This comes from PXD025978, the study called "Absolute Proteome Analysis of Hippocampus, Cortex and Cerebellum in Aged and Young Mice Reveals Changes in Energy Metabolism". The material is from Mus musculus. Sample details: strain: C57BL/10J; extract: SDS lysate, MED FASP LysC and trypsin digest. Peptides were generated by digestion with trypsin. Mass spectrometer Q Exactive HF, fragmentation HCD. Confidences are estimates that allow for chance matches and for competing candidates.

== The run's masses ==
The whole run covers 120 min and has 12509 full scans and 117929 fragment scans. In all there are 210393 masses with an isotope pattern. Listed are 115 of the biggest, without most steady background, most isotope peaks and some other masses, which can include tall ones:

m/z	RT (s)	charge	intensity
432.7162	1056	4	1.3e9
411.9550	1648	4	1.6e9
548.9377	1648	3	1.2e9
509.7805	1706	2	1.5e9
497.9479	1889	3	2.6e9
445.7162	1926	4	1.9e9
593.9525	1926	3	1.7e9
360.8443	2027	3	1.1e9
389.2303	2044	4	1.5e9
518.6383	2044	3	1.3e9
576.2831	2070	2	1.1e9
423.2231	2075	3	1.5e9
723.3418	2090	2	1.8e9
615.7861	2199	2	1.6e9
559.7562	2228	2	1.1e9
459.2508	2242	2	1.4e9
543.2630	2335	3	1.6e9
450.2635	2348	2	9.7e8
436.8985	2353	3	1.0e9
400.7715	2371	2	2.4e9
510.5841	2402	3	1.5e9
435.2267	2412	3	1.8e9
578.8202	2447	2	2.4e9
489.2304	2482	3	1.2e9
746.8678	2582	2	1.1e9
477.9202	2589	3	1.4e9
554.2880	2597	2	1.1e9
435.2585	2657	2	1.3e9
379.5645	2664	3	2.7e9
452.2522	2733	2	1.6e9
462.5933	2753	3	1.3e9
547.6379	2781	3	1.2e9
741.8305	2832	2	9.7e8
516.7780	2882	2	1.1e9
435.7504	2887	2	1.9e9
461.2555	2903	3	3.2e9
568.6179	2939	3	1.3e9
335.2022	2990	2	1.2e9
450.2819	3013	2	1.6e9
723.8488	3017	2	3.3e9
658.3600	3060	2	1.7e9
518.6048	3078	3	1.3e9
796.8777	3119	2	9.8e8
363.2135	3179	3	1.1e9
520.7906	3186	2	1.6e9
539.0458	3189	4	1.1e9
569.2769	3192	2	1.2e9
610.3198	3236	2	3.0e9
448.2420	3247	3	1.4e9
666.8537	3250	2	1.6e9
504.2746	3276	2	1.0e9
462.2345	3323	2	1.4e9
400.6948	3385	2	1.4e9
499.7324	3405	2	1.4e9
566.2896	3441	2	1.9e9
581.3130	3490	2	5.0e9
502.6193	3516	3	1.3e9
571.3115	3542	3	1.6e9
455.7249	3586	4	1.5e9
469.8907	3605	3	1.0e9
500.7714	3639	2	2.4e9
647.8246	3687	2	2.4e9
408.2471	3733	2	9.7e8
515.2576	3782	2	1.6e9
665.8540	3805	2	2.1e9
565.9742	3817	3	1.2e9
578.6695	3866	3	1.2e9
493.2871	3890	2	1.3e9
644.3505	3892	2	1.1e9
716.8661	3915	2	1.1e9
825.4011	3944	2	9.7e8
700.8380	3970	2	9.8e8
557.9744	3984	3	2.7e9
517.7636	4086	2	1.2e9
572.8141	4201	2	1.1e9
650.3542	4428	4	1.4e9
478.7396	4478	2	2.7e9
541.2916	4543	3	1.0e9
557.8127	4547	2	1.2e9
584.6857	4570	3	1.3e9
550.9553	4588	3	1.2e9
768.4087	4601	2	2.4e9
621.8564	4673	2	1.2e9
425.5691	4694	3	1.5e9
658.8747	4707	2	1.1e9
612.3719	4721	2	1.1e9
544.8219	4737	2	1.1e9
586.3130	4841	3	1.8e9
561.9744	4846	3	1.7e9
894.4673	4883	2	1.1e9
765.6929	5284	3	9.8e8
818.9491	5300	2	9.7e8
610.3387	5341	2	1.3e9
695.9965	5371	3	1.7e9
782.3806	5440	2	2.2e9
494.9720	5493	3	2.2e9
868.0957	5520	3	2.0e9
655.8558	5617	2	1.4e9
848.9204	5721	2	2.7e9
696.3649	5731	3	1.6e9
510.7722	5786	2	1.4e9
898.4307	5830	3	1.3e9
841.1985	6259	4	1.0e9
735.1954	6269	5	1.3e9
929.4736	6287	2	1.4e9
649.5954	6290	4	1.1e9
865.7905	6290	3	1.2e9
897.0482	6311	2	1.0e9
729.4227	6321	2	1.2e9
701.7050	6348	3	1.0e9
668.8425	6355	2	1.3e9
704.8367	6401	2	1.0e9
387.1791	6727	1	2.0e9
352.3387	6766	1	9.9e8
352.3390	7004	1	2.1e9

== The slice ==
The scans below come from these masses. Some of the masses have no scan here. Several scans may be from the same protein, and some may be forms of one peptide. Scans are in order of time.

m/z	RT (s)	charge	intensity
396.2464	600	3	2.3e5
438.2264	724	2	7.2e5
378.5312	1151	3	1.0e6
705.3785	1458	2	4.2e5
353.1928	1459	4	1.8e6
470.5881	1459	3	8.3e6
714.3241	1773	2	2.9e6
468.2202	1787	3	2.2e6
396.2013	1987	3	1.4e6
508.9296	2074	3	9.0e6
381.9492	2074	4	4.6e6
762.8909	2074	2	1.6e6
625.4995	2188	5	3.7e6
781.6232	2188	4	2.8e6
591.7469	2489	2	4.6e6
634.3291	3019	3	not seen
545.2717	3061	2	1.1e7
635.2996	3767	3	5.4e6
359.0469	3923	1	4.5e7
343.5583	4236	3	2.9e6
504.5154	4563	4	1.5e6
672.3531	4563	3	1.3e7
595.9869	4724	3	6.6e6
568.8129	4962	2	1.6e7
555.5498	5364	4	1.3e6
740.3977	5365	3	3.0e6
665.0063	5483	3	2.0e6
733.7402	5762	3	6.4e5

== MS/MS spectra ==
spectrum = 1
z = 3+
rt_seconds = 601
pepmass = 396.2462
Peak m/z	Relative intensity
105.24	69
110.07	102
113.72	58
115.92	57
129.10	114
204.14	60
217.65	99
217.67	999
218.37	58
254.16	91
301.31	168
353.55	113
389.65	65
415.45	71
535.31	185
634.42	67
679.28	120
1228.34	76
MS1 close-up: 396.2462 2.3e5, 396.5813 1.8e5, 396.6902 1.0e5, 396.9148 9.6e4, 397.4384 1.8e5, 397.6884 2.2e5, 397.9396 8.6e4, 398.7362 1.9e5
Match: no peptide assigned

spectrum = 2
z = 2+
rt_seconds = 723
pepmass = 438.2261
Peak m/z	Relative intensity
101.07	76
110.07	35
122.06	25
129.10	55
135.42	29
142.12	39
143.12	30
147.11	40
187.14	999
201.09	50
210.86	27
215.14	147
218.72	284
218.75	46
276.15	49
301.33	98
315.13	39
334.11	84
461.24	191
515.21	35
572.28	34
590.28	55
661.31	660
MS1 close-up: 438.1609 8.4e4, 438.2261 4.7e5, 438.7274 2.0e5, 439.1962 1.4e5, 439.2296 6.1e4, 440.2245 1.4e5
Match: TIAEANEK (probable)
Peaks accounted for: 129.10 = y1-H2O, 147.11 = y1, 187.14 = a2, 201.09 = int AE, 215.14 = b2, 276.15 = y2, 315.13 = int EAN, 461.24 = y4, 590.28 = y5, 661.31 = y6

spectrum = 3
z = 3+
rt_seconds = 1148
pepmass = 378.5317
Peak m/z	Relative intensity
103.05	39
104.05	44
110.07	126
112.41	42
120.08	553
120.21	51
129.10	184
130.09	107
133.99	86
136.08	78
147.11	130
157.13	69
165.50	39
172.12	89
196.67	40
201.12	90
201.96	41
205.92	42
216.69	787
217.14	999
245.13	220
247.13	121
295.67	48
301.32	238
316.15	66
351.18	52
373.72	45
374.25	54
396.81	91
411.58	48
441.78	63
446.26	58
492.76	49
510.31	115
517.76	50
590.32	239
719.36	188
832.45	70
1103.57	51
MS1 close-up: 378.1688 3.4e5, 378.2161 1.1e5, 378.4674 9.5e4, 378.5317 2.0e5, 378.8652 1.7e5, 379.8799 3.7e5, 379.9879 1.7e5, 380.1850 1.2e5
Match: VSDLESEARK (confident)
Peaks accounted for: 129.10 = y1-H2O, 130.09 = y1-NH3, 147.11 = y1, 295.67 = y5++, 351.18 = y6-H2O++, 374.25 = y3, 517.76 = y9++, 590.32 = y5, 719.36 = y6, 832.45 = y7

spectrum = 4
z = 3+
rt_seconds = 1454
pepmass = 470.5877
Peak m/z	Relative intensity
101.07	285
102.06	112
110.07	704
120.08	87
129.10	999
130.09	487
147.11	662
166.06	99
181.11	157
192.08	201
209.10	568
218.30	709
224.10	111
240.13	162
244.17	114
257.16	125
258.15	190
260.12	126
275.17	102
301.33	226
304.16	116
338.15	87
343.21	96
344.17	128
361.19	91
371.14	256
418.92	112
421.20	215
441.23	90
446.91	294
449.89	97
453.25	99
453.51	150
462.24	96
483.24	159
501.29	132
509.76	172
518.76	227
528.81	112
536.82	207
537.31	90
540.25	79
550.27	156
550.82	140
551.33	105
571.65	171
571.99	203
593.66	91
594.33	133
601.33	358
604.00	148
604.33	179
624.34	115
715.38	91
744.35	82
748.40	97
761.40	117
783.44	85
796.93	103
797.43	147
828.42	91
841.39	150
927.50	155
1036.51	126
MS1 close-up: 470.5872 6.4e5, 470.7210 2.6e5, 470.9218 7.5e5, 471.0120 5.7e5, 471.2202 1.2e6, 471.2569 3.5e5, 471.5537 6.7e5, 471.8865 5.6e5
Match: AHEAERIASAVQK (confident)
Peaks accounted for: 101.07 = Q immonium, 102.06 = E immonium, 110.07 = H immonium, 129.10 = y1-H2O, 130.09 = y1-NH3, 147.11 = y1, 181.11 = a2, 209.10 = b2, 257.16 = y2-H2O, 258.15 = y2-NH3, 275.17 = y2, 338.15 = b3, 446.91 = y12+++, 483.24 = b9++, 501.29 = y9++, 509.76 = b10-H2O++, 518.76 = b10++, 601.33 = y11++, 1036.51 = b10

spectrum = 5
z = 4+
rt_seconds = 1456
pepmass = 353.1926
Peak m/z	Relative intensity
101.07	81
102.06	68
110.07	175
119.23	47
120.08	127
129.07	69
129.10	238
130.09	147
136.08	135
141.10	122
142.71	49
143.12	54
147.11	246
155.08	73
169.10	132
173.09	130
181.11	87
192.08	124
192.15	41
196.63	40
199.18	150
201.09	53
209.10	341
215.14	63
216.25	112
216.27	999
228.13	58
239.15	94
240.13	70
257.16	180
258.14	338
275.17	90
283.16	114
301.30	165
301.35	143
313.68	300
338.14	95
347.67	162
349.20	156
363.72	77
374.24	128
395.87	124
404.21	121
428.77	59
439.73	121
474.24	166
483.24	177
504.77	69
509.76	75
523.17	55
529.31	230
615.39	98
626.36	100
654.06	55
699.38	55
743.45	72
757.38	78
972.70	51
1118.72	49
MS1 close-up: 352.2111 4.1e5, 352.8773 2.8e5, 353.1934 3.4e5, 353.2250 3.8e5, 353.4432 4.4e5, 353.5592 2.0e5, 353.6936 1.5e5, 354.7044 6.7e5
The same neutral mass as scan 4, at another charge and at about the same time. Recurring here: that scan's b2, b3, b9++, y1 and y2.
Match: AHEAERIASAVQK (confident)
Peaks accounted for: 101.07 = Q immonium, 102.06 = E immonium, 110.07 = H immonium, 129.10 = y1-H2O, 130.09 = y1-NH3, 147.11 = y1, 181.11 = a2, 209.10 = b2, 257.16 = y2-H2O, 258.14 = y2-NH3, 275.17 = y2, 338.14 = b3, 347.67 = b6++, 374.24 = y3, 404.21 = b7++, 439.73 = b8++, 474.24 = b9-H2O++, 483.24 = b9++, 509.76 = b10-H2O++

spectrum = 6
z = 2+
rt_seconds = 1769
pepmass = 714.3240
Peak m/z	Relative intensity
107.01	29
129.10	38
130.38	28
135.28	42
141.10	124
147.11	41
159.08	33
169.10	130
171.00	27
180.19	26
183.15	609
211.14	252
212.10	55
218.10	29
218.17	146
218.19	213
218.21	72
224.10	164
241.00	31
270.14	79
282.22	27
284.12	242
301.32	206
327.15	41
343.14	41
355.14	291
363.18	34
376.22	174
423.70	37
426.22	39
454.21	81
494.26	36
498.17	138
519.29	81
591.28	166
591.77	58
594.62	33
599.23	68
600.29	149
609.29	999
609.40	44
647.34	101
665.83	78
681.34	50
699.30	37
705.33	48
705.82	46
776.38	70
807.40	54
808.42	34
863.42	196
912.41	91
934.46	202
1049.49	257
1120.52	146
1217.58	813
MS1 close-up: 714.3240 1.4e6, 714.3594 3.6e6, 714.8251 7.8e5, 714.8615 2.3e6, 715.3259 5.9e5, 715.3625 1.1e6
Match: unidentified

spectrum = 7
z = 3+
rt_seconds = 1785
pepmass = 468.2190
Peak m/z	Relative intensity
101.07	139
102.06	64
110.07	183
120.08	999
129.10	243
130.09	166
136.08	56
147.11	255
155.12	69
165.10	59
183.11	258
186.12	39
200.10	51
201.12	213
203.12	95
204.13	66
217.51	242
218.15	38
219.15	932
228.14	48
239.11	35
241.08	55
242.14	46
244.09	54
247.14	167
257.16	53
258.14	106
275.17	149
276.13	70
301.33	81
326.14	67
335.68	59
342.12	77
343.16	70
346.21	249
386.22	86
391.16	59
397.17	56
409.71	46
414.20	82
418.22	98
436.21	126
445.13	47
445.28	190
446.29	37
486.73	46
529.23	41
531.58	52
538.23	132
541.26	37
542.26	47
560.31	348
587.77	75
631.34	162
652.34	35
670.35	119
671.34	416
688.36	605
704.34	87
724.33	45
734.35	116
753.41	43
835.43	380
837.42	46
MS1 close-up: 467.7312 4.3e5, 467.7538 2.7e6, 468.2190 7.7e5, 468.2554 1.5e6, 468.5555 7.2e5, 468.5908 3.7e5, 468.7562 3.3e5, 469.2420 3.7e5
Match: EVVCTHCPTGTAGK (confident)
Peaks accounted for: 102.06 = a1, 110.07 = H immonium, 129.10 = y1-H2O, 130.09 = y1-NH3, 147.11 = y1, 186.12 = y2-H2O, 201.12 = a2, 204.13 = y2, 257.16 = y3-H2O, 258.14 = y3-NH3, 275.17 = y3, 342.12 = int CTH, 436.21 = y9++, 445.13 = int CTHC, 486.73 = y10++, 529.23 = y11-H2O++, 538.23 = y11++, 587.77 = y12++, 631.34 = y7, 734.35 = y8
Probable second peptide in the scan: VFQDVAQK (2+, m/z 467.75): 247.14 = b2, 346.21 = y3, 445.28 = y4, 560.31 = y5, 688.36 = y6, 835.43 = y7

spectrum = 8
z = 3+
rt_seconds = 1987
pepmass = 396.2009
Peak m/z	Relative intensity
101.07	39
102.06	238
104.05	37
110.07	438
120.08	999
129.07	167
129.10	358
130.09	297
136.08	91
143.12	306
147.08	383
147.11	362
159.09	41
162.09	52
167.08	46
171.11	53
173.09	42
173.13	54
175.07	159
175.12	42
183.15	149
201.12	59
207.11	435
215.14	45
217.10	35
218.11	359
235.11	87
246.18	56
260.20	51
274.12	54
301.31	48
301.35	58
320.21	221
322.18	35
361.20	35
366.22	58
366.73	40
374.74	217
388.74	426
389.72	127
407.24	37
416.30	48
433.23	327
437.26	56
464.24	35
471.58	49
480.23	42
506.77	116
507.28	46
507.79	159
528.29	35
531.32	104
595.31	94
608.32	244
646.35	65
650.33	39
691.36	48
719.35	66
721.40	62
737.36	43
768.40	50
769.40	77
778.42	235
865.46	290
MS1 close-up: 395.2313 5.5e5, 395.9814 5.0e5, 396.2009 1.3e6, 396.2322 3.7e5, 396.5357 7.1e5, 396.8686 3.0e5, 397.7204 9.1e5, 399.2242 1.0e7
Match: SSFSGISRSMK (confident)
Peaks accounted for: 104.05 = M immonium, 120.08 = F immonium, 129.10 = y1-H2O, 130.09 = y1-NH3, 143.12 = int GI-CO, 147.08 = a2, 147.11 = y1, 171.11 = int GI, 173.13 = int IS-CO, 175.07 = b2, 201.12 = int IS, 207.11 = int SF-CO, 217.10 = int SF-H2O, 235.11 = int SF, 361.20 = y6++, 389.72 = y7++, 433.23 = y8++, 506.77 = y9++, 608.32 = y5, 721.40 = y6, 778.42 = y7, 865.46 = y8

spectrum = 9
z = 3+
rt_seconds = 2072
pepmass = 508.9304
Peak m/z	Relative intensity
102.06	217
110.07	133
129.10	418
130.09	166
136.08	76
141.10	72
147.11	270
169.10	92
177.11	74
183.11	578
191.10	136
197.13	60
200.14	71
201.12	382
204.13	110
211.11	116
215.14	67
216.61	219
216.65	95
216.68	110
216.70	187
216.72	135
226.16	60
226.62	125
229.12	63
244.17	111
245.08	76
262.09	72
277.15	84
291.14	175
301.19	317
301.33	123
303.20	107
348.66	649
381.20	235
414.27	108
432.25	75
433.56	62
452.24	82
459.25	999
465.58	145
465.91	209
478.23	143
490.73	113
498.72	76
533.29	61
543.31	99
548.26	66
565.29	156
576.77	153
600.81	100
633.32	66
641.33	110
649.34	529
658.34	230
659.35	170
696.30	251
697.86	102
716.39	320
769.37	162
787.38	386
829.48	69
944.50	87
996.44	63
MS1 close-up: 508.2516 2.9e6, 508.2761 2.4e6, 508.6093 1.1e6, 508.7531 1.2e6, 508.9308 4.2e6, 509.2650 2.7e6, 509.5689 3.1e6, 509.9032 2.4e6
Match: RSHAEDLGNLEGVK (confident)
Peaks accounted for: 102.06 = E immonium, 110.07 = H immonium, 129.10 = y1-H2O, 130.09 = y1-NH3, 147.11 = y1, 191.10 = b3++, 226.62 = b4++, 291.14 = b5++, 303.20 = y3, 348.66 = b6++, 381.20 = b3, 432.25 = y4, 452.24 = b4, 490.73 = b9++, 641.33 = y12++, 696.30 = b6, 716.39 = y7, 829.48 = y8, 944.50 = y9

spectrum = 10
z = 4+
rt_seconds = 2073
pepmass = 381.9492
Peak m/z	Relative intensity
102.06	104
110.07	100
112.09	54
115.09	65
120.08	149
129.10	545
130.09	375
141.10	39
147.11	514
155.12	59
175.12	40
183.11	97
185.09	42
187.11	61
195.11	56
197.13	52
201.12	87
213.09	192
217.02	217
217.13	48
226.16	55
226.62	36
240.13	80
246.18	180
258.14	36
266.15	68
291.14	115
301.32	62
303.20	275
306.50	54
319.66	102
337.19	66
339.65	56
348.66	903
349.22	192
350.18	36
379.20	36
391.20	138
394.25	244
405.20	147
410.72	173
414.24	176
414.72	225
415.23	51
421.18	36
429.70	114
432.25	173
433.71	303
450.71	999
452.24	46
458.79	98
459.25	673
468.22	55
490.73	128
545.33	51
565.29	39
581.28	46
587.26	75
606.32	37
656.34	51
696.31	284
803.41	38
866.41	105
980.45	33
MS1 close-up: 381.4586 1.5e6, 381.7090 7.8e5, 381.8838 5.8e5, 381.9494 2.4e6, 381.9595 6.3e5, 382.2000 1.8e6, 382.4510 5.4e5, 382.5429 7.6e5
The same neutral mass as scan 9, at another charge and at about the same time. Recurring here: that scan's b4++, b5++, b6, b6++, b9++, y1, y3 and y4.
Match: RSHAEDLGNLEGVK (confident)
Peaks accounted for: 102.06 = E immonium, 110.07 = H immonium, 112.09 = R-NH3 immonium, 129.10 = y1-H2O, 130.09 = y1-NH3, 147.11 = y1, 226.62 = b4++, 246.18 = y2, 291.14 = b5++, 303.20 = y3, 339.65 = b6-H2O++, 348.66 = b6++, 405.20 = b7++, 414.24 = y4-H2O, 432.25 = y4, 433.71 = b8++, 452.24 = b4, 490.73 = b9++, 545.33 = y5, 581.28 = b5, 696.31 = b6, 866.41 = b8, 980.45 = b9

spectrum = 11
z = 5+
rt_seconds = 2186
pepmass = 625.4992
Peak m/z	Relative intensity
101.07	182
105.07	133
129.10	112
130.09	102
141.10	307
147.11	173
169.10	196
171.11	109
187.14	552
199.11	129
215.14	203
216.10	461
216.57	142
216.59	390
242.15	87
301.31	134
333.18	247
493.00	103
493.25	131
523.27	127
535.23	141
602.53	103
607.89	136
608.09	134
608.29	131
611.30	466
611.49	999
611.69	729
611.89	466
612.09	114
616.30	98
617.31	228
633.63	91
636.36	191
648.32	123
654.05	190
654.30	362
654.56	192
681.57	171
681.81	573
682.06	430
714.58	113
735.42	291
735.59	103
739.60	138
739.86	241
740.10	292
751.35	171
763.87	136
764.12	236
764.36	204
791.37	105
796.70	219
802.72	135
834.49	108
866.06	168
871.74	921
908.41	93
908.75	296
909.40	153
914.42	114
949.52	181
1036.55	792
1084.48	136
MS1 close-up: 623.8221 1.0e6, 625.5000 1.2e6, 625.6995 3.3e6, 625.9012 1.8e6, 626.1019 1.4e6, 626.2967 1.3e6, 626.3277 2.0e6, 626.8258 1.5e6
Match: APTIQPQHSHEAVRRDTDAYSDLSDGEK (probable)
Peaks accounted for: 101.07 = Q immonium, 129.10 = y1-H2O, 130.09 = y1-NH3, 141.10 = a2, 147.11 = y1, 169.10 = b2, 242.15 = a3, 333.18 = y3, 535.23 = y5, 611.30 = y27^5, 611.49 = y27^5 iso1, 611.69 = y27^5 iso2, 611.89 = y27^5 iso3, 648.32 = y6, 796.70 = y21+++, 871.74 = y23+++, 914.42 = y24+++, 1084.48 = y10

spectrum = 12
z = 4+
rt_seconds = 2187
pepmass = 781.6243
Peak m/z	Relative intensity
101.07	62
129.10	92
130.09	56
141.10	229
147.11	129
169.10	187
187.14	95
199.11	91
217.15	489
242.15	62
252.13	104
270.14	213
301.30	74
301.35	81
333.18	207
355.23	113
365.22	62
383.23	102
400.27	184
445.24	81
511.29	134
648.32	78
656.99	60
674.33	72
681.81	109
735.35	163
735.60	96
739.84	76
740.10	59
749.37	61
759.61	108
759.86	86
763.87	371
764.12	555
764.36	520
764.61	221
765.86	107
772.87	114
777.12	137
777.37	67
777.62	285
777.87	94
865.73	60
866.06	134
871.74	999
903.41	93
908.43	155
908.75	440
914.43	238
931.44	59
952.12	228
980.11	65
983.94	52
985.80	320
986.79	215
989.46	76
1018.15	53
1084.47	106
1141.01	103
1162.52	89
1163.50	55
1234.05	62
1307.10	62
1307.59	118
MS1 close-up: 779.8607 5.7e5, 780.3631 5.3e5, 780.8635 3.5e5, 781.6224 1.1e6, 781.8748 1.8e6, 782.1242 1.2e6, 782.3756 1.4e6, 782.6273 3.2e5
Same neutral mass as scan 11, at another charge and at about the same time. Recurring here: that scan's b2, y1, y3, y6, y10, y23+++ and y24+++.
Match: APTIQPQHSHEAVRRDTDAYSDLSDGEK (probable)
Peaks accounted for: 101.07 = Q immonium, 129.10 = y1-H2O, 130.09 = y1-NH3, 141.10 = a2, 147.11 = y1, 169.10 = b2, 242.15 = a3, 252.13 = b3-H2O, 270.14 = b3, 333.18 = y3, 355.23 = a4, 365.22 = b4-H2O, 383.23 = b4, 511.29 = b5, 648.32 = y6, 777.12 = prec-H2O++++, 777.37 = prec-NH3++++, 871.74 = y23+++, 914.43 = y24+++, 952.12 = y25+++, 985.80 = y26+++, 1018.15 = y27+++, 1084.47 = y10, 1307.10 = y23++

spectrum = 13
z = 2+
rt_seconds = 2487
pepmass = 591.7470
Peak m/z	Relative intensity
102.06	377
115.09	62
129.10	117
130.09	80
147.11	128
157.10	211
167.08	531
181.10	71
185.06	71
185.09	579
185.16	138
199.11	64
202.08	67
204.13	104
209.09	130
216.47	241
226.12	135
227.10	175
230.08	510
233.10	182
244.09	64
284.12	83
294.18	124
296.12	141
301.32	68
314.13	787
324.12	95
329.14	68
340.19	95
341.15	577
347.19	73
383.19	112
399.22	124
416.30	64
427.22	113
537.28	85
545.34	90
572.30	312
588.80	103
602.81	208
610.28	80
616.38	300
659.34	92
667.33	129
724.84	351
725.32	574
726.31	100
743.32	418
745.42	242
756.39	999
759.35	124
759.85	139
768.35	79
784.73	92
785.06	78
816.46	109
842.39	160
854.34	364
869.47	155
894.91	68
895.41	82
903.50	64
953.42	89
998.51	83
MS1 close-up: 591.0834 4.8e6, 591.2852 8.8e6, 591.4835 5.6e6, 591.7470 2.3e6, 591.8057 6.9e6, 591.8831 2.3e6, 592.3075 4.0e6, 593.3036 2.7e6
Match: DNVEGFNCER (probable)
Peaks accounted for: 102.06 = E immonium, 202.08 = a2, 230.08 = b2, 329.14 = b3, 725.32 = y6, 854.34 = y7, 953.42 = y8
Probable second peptide in the scan: SPELPSPQAEK (2+, m/z 591.80): 147.11 = y1, 185.09 = b2, 314.13 = b3, 347.19 = y3, 427.22 = b4, 572.30 = y5, 659.34 = y6, 756.39 = y7, 869.47 = y8, 998.51 = y9

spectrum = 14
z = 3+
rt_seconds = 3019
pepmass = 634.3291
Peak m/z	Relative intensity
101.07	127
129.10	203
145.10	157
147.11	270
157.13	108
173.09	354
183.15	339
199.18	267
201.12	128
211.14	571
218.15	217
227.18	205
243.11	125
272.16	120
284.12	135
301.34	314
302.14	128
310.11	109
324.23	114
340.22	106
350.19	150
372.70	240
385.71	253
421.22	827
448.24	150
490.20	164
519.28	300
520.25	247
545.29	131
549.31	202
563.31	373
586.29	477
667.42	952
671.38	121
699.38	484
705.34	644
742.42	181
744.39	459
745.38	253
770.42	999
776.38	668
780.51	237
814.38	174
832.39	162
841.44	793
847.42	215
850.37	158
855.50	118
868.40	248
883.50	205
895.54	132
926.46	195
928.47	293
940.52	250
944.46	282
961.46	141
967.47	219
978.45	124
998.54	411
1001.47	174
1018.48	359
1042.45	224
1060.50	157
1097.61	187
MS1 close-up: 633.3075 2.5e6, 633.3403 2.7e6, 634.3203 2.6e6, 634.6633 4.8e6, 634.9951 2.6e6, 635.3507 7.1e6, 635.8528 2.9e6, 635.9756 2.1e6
Match: TREAQLALGNAAADATEAK (confident)
Peaks accounted for: 101.07 = Q immonium, 129.10 = y1-H2O, 147.11 = y1, 201.12 = y2-NH3, 218.15 = y2, 243.11 = int GNA, 284.12 = int ATE-H2O, 302.14 = int ATE, 350.19 = b6++, 385.71 = b7++, 448.24 = y4, 519.28 = y5, 563.31 = b11++, 586.29 = b5, 671.38 = a6, 699.38 = b6, 705.34 = y7, 742.42 = a7, 770.42 = b7, 776.38 = y8, 847.42 = y9, 883.50 = b8, 940.52 = b9, 961.46 = y10, 1018.48 = y11

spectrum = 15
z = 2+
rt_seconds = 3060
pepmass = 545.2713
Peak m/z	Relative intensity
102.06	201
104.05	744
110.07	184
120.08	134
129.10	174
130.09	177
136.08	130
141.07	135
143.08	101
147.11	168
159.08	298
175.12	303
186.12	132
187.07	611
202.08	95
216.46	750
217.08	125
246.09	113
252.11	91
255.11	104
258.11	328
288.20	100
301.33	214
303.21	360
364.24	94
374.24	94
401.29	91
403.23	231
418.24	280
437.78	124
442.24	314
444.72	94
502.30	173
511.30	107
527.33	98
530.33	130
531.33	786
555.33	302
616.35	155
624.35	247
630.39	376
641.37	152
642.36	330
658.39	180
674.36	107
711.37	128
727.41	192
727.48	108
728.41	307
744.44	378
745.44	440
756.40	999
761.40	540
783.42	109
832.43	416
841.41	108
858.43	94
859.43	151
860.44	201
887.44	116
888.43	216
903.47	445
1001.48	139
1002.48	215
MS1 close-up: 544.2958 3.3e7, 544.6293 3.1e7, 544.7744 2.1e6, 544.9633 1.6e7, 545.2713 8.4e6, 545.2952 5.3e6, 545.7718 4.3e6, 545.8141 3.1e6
Match: GEAACQELLR (confident)
Peaks accounted for: 102.06 = E immonium, 159.08 = a2, 175.12 = y1, 187.07 = b2, 246.09 = int AAC, 258.11 = b3, 288.20 = y2, 401.29 = y3, 530.33 = y4, 658.39 = y5, 761.40 = y6, 832.43 = y7, 903.47 = y8

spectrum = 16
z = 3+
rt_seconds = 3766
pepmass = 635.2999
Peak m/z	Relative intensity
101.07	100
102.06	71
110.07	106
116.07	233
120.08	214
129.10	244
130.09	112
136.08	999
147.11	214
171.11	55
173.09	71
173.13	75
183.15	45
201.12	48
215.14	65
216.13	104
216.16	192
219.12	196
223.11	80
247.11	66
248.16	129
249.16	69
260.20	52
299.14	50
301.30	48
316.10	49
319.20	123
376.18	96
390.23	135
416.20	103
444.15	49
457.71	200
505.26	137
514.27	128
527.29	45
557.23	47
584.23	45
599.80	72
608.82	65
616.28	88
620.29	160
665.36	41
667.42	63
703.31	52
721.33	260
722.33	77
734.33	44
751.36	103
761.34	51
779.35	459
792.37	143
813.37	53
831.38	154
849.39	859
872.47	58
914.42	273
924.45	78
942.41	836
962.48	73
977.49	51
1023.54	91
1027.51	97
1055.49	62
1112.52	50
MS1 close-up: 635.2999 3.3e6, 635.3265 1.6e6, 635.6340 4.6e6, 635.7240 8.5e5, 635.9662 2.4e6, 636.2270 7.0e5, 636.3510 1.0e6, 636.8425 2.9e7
Match: ENRLCYYIGATDDAATK (confident)
Peaks accounted for: 102.06 = a1, 116.07 = y2-NH3++, 129.10 = y1-H2O, 130.09 = y1-NH3, 136.08 = Y immonium, 147.11 = y1, 171.11 = int IG, 173.09 = int AT, 248.16 = y2, 319.20 = y3, 390.23 = y4, 416.20 = y9-H2O++, 505.26 = y5, 616.28 = b5, 620.29 = y6, 721.33 = y7, 751.36 = a6, 761.34 = b6-H2O, 779.35 = b6, 792.37 = y8, 831.38 = y9-H2O, 849.39 = y9, 914.42 = a7, 942.41 = b7, 962.48 = y10, 1055.49 = b8, 1112.52 = b9

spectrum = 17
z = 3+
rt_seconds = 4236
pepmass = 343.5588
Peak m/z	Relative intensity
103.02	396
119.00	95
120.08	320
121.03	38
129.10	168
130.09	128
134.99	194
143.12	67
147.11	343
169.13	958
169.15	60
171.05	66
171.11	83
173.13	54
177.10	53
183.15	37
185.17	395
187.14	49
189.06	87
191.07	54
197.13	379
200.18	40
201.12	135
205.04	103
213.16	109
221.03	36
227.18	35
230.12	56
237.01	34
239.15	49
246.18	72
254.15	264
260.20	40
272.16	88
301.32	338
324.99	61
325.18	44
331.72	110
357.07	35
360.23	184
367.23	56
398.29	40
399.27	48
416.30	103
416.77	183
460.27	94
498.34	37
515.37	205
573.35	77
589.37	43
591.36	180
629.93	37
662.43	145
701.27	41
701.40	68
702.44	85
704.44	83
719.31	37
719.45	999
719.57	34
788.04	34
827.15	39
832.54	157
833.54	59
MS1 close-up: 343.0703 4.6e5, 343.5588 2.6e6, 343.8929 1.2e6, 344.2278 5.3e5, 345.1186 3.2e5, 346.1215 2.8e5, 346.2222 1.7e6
Match: PVLGFVRLK (confident)
Peaks accounted for: 120.08 = F immonium, 129.10 = y1-H2O, 130.09 = y1-NH3, 143.12 = int LG-CO, 147.11 = y1, 169.13 = a2, 171.11 = int LG, 185.17 = int VL-CO, 197.13 = b2, 213.16 = int VL, 260.20 = y2, 331.72 = y5++, 360.23 = y6++, 367.23 = b4, 398.29 = y3-H2O, 399.27 = y3-NH3, 416.30 = y3, 416.77 = y7++, 460.27 = int GFVR, 498.34 = y4-NH3, 515.37 = y4, 662.43 = y5, 702.44 = y6-NH3, 719.45 = y6, 832.54 = y7

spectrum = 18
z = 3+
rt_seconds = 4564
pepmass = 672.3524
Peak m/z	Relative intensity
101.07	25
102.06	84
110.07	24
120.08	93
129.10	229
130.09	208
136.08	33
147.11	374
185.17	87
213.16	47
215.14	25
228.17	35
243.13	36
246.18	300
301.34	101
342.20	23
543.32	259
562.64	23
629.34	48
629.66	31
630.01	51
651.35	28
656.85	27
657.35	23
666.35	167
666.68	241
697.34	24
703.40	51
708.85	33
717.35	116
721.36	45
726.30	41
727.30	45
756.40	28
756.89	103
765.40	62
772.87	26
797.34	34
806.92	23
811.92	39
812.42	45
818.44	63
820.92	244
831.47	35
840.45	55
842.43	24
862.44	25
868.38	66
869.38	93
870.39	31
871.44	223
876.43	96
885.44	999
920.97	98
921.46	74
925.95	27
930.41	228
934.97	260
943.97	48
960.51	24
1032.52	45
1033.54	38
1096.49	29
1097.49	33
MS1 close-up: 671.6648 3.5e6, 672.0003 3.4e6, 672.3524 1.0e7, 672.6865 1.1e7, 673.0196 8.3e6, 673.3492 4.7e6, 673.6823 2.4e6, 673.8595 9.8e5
Match: EAEREVTDLLREAQEVK (confident)
Peaks accounted for: 101.07 = Q immonium, 102.06 = a1, 129.10 = y1-H2O, 130.09 = y1-NH3, 147.11 = y1, 228.17 = y2-H2O, 246.18 = y2, 342.20 = int DLL, 543.32 = y9++, 562.64 = y14+++, 629.34 = y16+++, 656.85 = b11++, 666.35 = prec-H2O+++, 666.68 = prec-NH3+++, 721.36 = b12++, 756.40 = y13-H2O++, 756.89 = b13++, 765.40 = y13++, 811.92 = b14-H2O++, 812.42 = b14-H2O++ iso1, 820.92 = b14++, 842.43 = y7-NH3, 876.43 = b15-H2O++, 885.44 = b15++, 930.41 = b8, 934.97 = b16++
Probable second peptide in the scan: RGFFCDAALDVDGETLRK (3+, m/z 671.67): 726.30 = b6, 797.34 = b7, 818.44 = y7, 868.38 = b8, 1096.49 = b10

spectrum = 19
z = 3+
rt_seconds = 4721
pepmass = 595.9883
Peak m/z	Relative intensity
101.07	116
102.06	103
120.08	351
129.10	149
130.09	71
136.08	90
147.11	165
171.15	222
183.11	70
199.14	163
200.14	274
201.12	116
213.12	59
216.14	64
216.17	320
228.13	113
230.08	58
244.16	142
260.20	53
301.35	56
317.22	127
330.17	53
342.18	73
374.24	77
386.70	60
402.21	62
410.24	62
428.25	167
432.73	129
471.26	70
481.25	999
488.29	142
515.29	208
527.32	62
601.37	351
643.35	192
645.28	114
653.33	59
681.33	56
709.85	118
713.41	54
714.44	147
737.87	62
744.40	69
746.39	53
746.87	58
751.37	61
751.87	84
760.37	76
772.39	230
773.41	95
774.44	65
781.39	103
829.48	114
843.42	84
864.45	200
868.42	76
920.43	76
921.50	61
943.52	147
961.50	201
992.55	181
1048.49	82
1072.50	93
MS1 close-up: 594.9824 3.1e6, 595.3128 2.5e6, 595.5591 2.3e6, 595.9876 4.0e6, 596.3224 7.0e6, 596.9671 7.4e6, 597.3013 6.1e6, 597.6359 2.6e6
Match: GRSTLQEANDILNNLK (confident)
Peaks accounted for: 101.07 = Q immonium, 102.06 = E immonium, 129.10 = y1-H2O, 130.09 = y1-NH3, 147.11 = y1, 260.20 = y2, 342.18 = int LNN, 374.24 = y3, 386.70 = b7++, 402.21 = b4, 471.26 = y4-NH3, 488.29 = y4, 515.29 = b5, 601.37 = y5, 643.35 = b6, 714.44 = y6, 744.40 = a7, 772.39 = b7, 829.48 = y7, 843.42 = b8, 943.52 = y8, 1072.50 = b10

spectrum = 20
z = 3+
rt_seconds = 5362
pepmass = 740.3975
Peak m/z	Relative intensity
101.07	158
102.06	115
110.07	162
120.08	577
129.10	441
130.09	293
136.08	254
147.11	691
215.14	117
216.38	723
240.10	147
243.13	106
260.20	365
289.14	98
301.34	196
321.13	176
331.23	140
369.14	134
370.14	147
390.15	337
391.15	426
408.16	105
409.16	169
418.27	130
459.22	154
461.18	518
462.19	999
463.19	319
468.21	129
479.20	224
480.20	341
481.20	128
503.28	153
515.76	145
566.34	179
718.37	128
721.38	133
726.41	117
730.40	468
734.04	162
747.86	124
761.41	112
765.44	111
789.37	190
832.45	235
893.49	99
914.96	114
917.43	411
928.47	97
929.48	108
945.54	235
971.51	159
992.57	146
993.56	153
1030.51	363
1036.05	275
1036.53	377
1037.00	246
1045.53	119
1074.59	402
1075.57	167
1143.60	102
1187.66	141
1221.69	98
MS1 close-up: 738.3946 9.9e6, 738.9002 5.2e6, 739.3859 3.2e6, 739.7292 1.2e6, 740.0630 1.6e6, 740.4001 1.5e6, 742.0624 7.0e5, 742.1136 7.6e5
Match: SRVESTEQLIEIASRELEK isolated at M+2 (confident)
Peaks accounted for: 101.07 = Q immonium, 102.06 = E immonium, 129.10 = y1-H2O, 130.09 = y1-NH3, 147.11 = y1, 459.22 = b8++, 515.76 = b9++, 734.04 = prec-NH3+++, 761.41 = y6, 789.37 = b7, 832.45 = y7, 914.96 = b16++, 917.43 = b8, 929.48 = y16-NH3++, 945.54 = y8, 971.51 = b17++, 1030.51 = b9, 1036.05 = b18++, 1074.59 = y9, 1143.60 = b10, 1187.66 = y10

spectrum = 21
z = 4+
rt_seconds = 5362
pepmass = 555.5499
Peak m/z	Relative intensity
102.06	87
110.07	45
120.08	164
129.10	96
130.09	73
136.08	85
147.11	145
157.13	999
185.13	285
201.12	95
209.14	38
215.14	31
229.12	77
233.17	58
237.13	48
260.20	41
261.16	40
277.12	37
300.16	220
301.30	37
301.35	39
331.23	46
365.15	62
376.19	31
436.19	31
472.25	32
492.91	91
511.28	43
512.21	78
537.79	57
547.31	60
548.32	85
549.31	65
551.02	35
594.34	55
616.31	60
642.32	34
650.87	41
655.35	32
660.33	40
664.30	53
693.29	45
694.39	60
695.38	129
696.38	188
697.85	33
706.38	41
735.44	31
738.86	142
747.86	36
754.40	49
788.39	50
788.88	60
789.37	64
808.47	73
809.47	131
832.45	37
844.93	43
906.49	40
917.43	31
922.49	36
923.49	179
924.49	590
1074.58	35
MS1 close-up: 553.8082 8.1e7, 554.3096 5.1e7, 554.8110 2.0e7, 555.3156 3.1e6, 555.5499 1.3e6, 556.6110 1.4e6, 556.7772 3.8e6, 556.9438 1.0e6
Match: SRVESTEQLIEIASRELEK isolated at M+2 (probable)
Peaks accounted for: 102.06 = E immonium, 129.10 = y1-H2O, 130.09 = y1-NH3, 147.11 = y1, 472.25 = b4, 537.79 = y9++, 642.32 = b6-H2O, 650.87 = y11++, 660.33 = b6, 789.37 = b7, 832.45 = y7, 917.43 = b8, 1074.58 = y9

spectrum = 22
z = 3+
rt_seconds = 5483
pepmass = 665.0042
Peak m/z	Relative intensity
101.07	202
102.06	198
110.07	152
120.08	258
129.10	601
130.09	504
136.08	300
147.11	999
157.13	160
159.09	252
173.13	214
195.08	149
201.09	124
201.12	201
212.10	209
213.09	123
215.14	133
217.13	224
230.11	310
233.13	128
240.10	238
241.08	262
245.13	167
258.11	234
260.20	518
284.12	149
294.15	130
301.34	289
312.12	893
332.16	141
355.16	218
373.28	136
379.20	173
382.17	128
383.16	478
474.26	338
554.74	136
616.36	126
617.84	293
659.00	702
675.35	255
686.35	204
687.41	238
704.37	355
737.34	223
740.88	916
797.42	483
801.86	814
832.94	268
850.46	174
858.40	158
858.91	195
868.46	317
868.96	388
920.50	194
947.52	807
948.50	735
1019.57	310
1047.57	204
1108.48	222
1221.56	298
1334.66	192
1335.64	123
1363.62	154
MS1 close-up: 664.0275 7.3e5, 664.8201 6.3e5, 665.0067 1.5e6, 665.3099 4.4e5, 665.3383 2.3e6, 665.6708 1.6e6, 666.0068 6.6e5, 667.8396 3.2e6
Match: QEAAIMDYNRDIAEIIK (confident)
Peaks accounted for: 101.07 = a1, 102.06 = E immonium, 129.10 = y1-H2O, 130.09 = y1-NH3, 136.08 = Y immonium, 147.11 = y1, 201.09 = int EA, 230.11 = a2, 240.10 = b2-H2O, 241.08 = b2-NH3, 245.13 = int IM, 258.11 = b2, 260.20 = y2, 312.12 = b3-NH3, 373.28 = y3, 382.17 = b4-H2O, 383.16 = b4-NH3, 617.84 = y10++, 659.00 = prec-H2O+++, 675.35 = y11++, 737.34 = b13-H2O++, 740.88 = y12++, 797.42 = y13++, 801.86 = b14-H2O++, 832.94 = y14++, 858.40 = b15-H2O++, 858.91 = b15-H2O++ iso1, 868.46 = y15++, 868.96 = y15++ iso1

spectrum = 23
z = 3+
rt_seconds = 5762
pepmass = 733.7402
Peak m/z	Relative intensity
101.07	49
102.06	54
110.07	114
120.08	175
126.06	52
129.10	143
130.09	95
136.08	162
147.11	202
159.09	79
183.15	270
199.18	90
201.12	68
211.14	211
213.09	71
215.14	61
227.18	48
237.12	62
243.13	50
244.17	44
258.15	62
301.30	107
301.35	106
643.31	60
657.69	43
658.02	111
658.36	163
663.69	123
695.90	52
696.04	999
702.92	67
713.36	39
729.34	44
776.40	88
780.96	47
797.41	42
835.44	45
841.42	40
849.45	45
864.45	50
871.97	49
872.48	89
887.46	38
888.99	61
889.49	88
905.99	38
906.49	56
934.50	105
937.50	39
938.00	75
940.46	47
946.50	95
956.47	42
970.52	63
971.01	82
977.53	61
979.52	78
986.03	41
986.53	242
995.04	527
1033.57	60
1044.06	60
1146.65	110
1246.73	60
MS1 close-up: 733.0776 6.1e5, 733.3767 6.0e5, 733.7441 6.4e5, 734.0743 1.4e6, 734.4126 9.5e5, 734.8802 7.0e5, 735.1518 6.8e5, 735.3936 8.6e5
Match: IPPDSETTLVLVGRANFLEK (probable)
Peaks accounted for: 102.06 = E immonium, 120.08 = F immonium, 129.10 = y1-H2O, 130.09 = y1-NH3, 147.11 = y1, 183.15 = a2, 211.14 = b2, 258.15 = y2-H2O, 663.69 = y18+++, 696.04 = y19+++, 780.96 = y14++, 888.99 = y16++, 889.49 = y16++ iso1, 905.99 = b17++, 906.49 = b17++ iso1, 934.50 = y8, 937.50 = y17-H2O++, 938.00 = y17-NH3++, 946.50 = y17++, 986.03 = y18-H2O++, 986.53 = y18-NH3++, 995.04 = y18++, 1033.57 = y9, 1146.65 = y10

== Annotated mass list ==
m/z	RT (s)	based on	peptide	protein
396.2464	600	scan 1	not assigned	-
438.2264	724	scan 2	TIAEANEK	Lamc1
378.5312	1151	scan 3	VSDLESEARK	Lamc1
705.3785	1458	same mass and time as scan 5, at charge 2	AHEAERIASAVQK	Lamc1
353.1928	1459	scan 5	AHEAERIASAVQK	Lamc1
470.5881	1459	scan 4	AHEAERIASAVQK	Lamc1
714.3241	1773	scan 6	not assigned	-
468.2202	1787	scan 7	EVVCTHCPTGTAGK	Lamc1
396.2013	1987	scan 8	SSFSGISRSMK	Fam131b
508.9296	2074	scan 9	RSHAEDLGNLEGVK	Slc4a1
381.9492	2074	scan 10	RSHAEDLGNLEGVK	Slc4a1
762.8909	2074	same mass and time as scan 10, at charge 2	RSHAEDLGNLEGVK	Slc4a1
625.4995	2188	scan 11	APTIQPQHSHEAVRRDTDAYSDLSDGEK	Fam131b
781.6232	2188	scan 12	APTIQPQHSHEAVRRDTDAYSDLSDGEK	Fam131b
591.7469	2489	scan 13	DNVEGFNCER	Lamc1
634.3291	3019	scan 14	TREAQLALGNAAADATEAK	Lamc1
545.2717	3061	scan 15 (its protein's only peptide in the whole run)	GEAACQELLR	Nol3 (rests on one peptide)
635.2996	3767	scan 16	ENRLCYYIGATDDAATK	Manf
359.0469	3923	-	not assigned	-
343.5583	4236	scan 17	PVLGFVRLK	Slc4a1
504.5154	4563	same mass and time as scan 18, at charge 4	EAEREVTDLLREAQEVK	Lamc1
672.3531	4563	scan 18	EAEREVTDLLREAQEVK	Lamc1
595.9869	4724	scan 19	GRSTLQEANDILNNLK	Lamc1
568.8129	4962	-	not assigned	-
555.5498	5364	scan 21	SRVESTEQLIEIASRELEK isolated at M+2	Lamc1
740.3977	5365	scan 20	SRVESTEQLIEIASRELEK isolated at M+2	Lamc1
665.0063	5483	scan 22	QEAAIMDYNRDIAEIIK	Lamc1
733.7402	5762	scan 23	IPPDSETTLVLVGRANFLEK	Slc4a1

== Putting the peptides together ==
- Scans 2, 3, 4, 5, 7, 13, 14, 18, 19, 20, 21 and 22: 10 peptides of Laminin subunit gamma-1 (Lamc1, P02468). These scans cover residues 465-474, 787-800, 1075-1091, 1134-1152, 1354-1369, 1395-1421, 1424-1436 and 1556-1582 of its 1607 residues.
- Scans 8, 11 and 12: 2 peptides of Protein FAM131B (Fam131b, Q3TY60). These scans cover residues 58-68 and 94-121 of its 332 residues.
- Scans 9, 10, 17 and 23: 3 peptides of Band 3 anion transport protein (Slc4a1, P04919). These scans cover residues 175-188 and 233-261 of its 929 residues.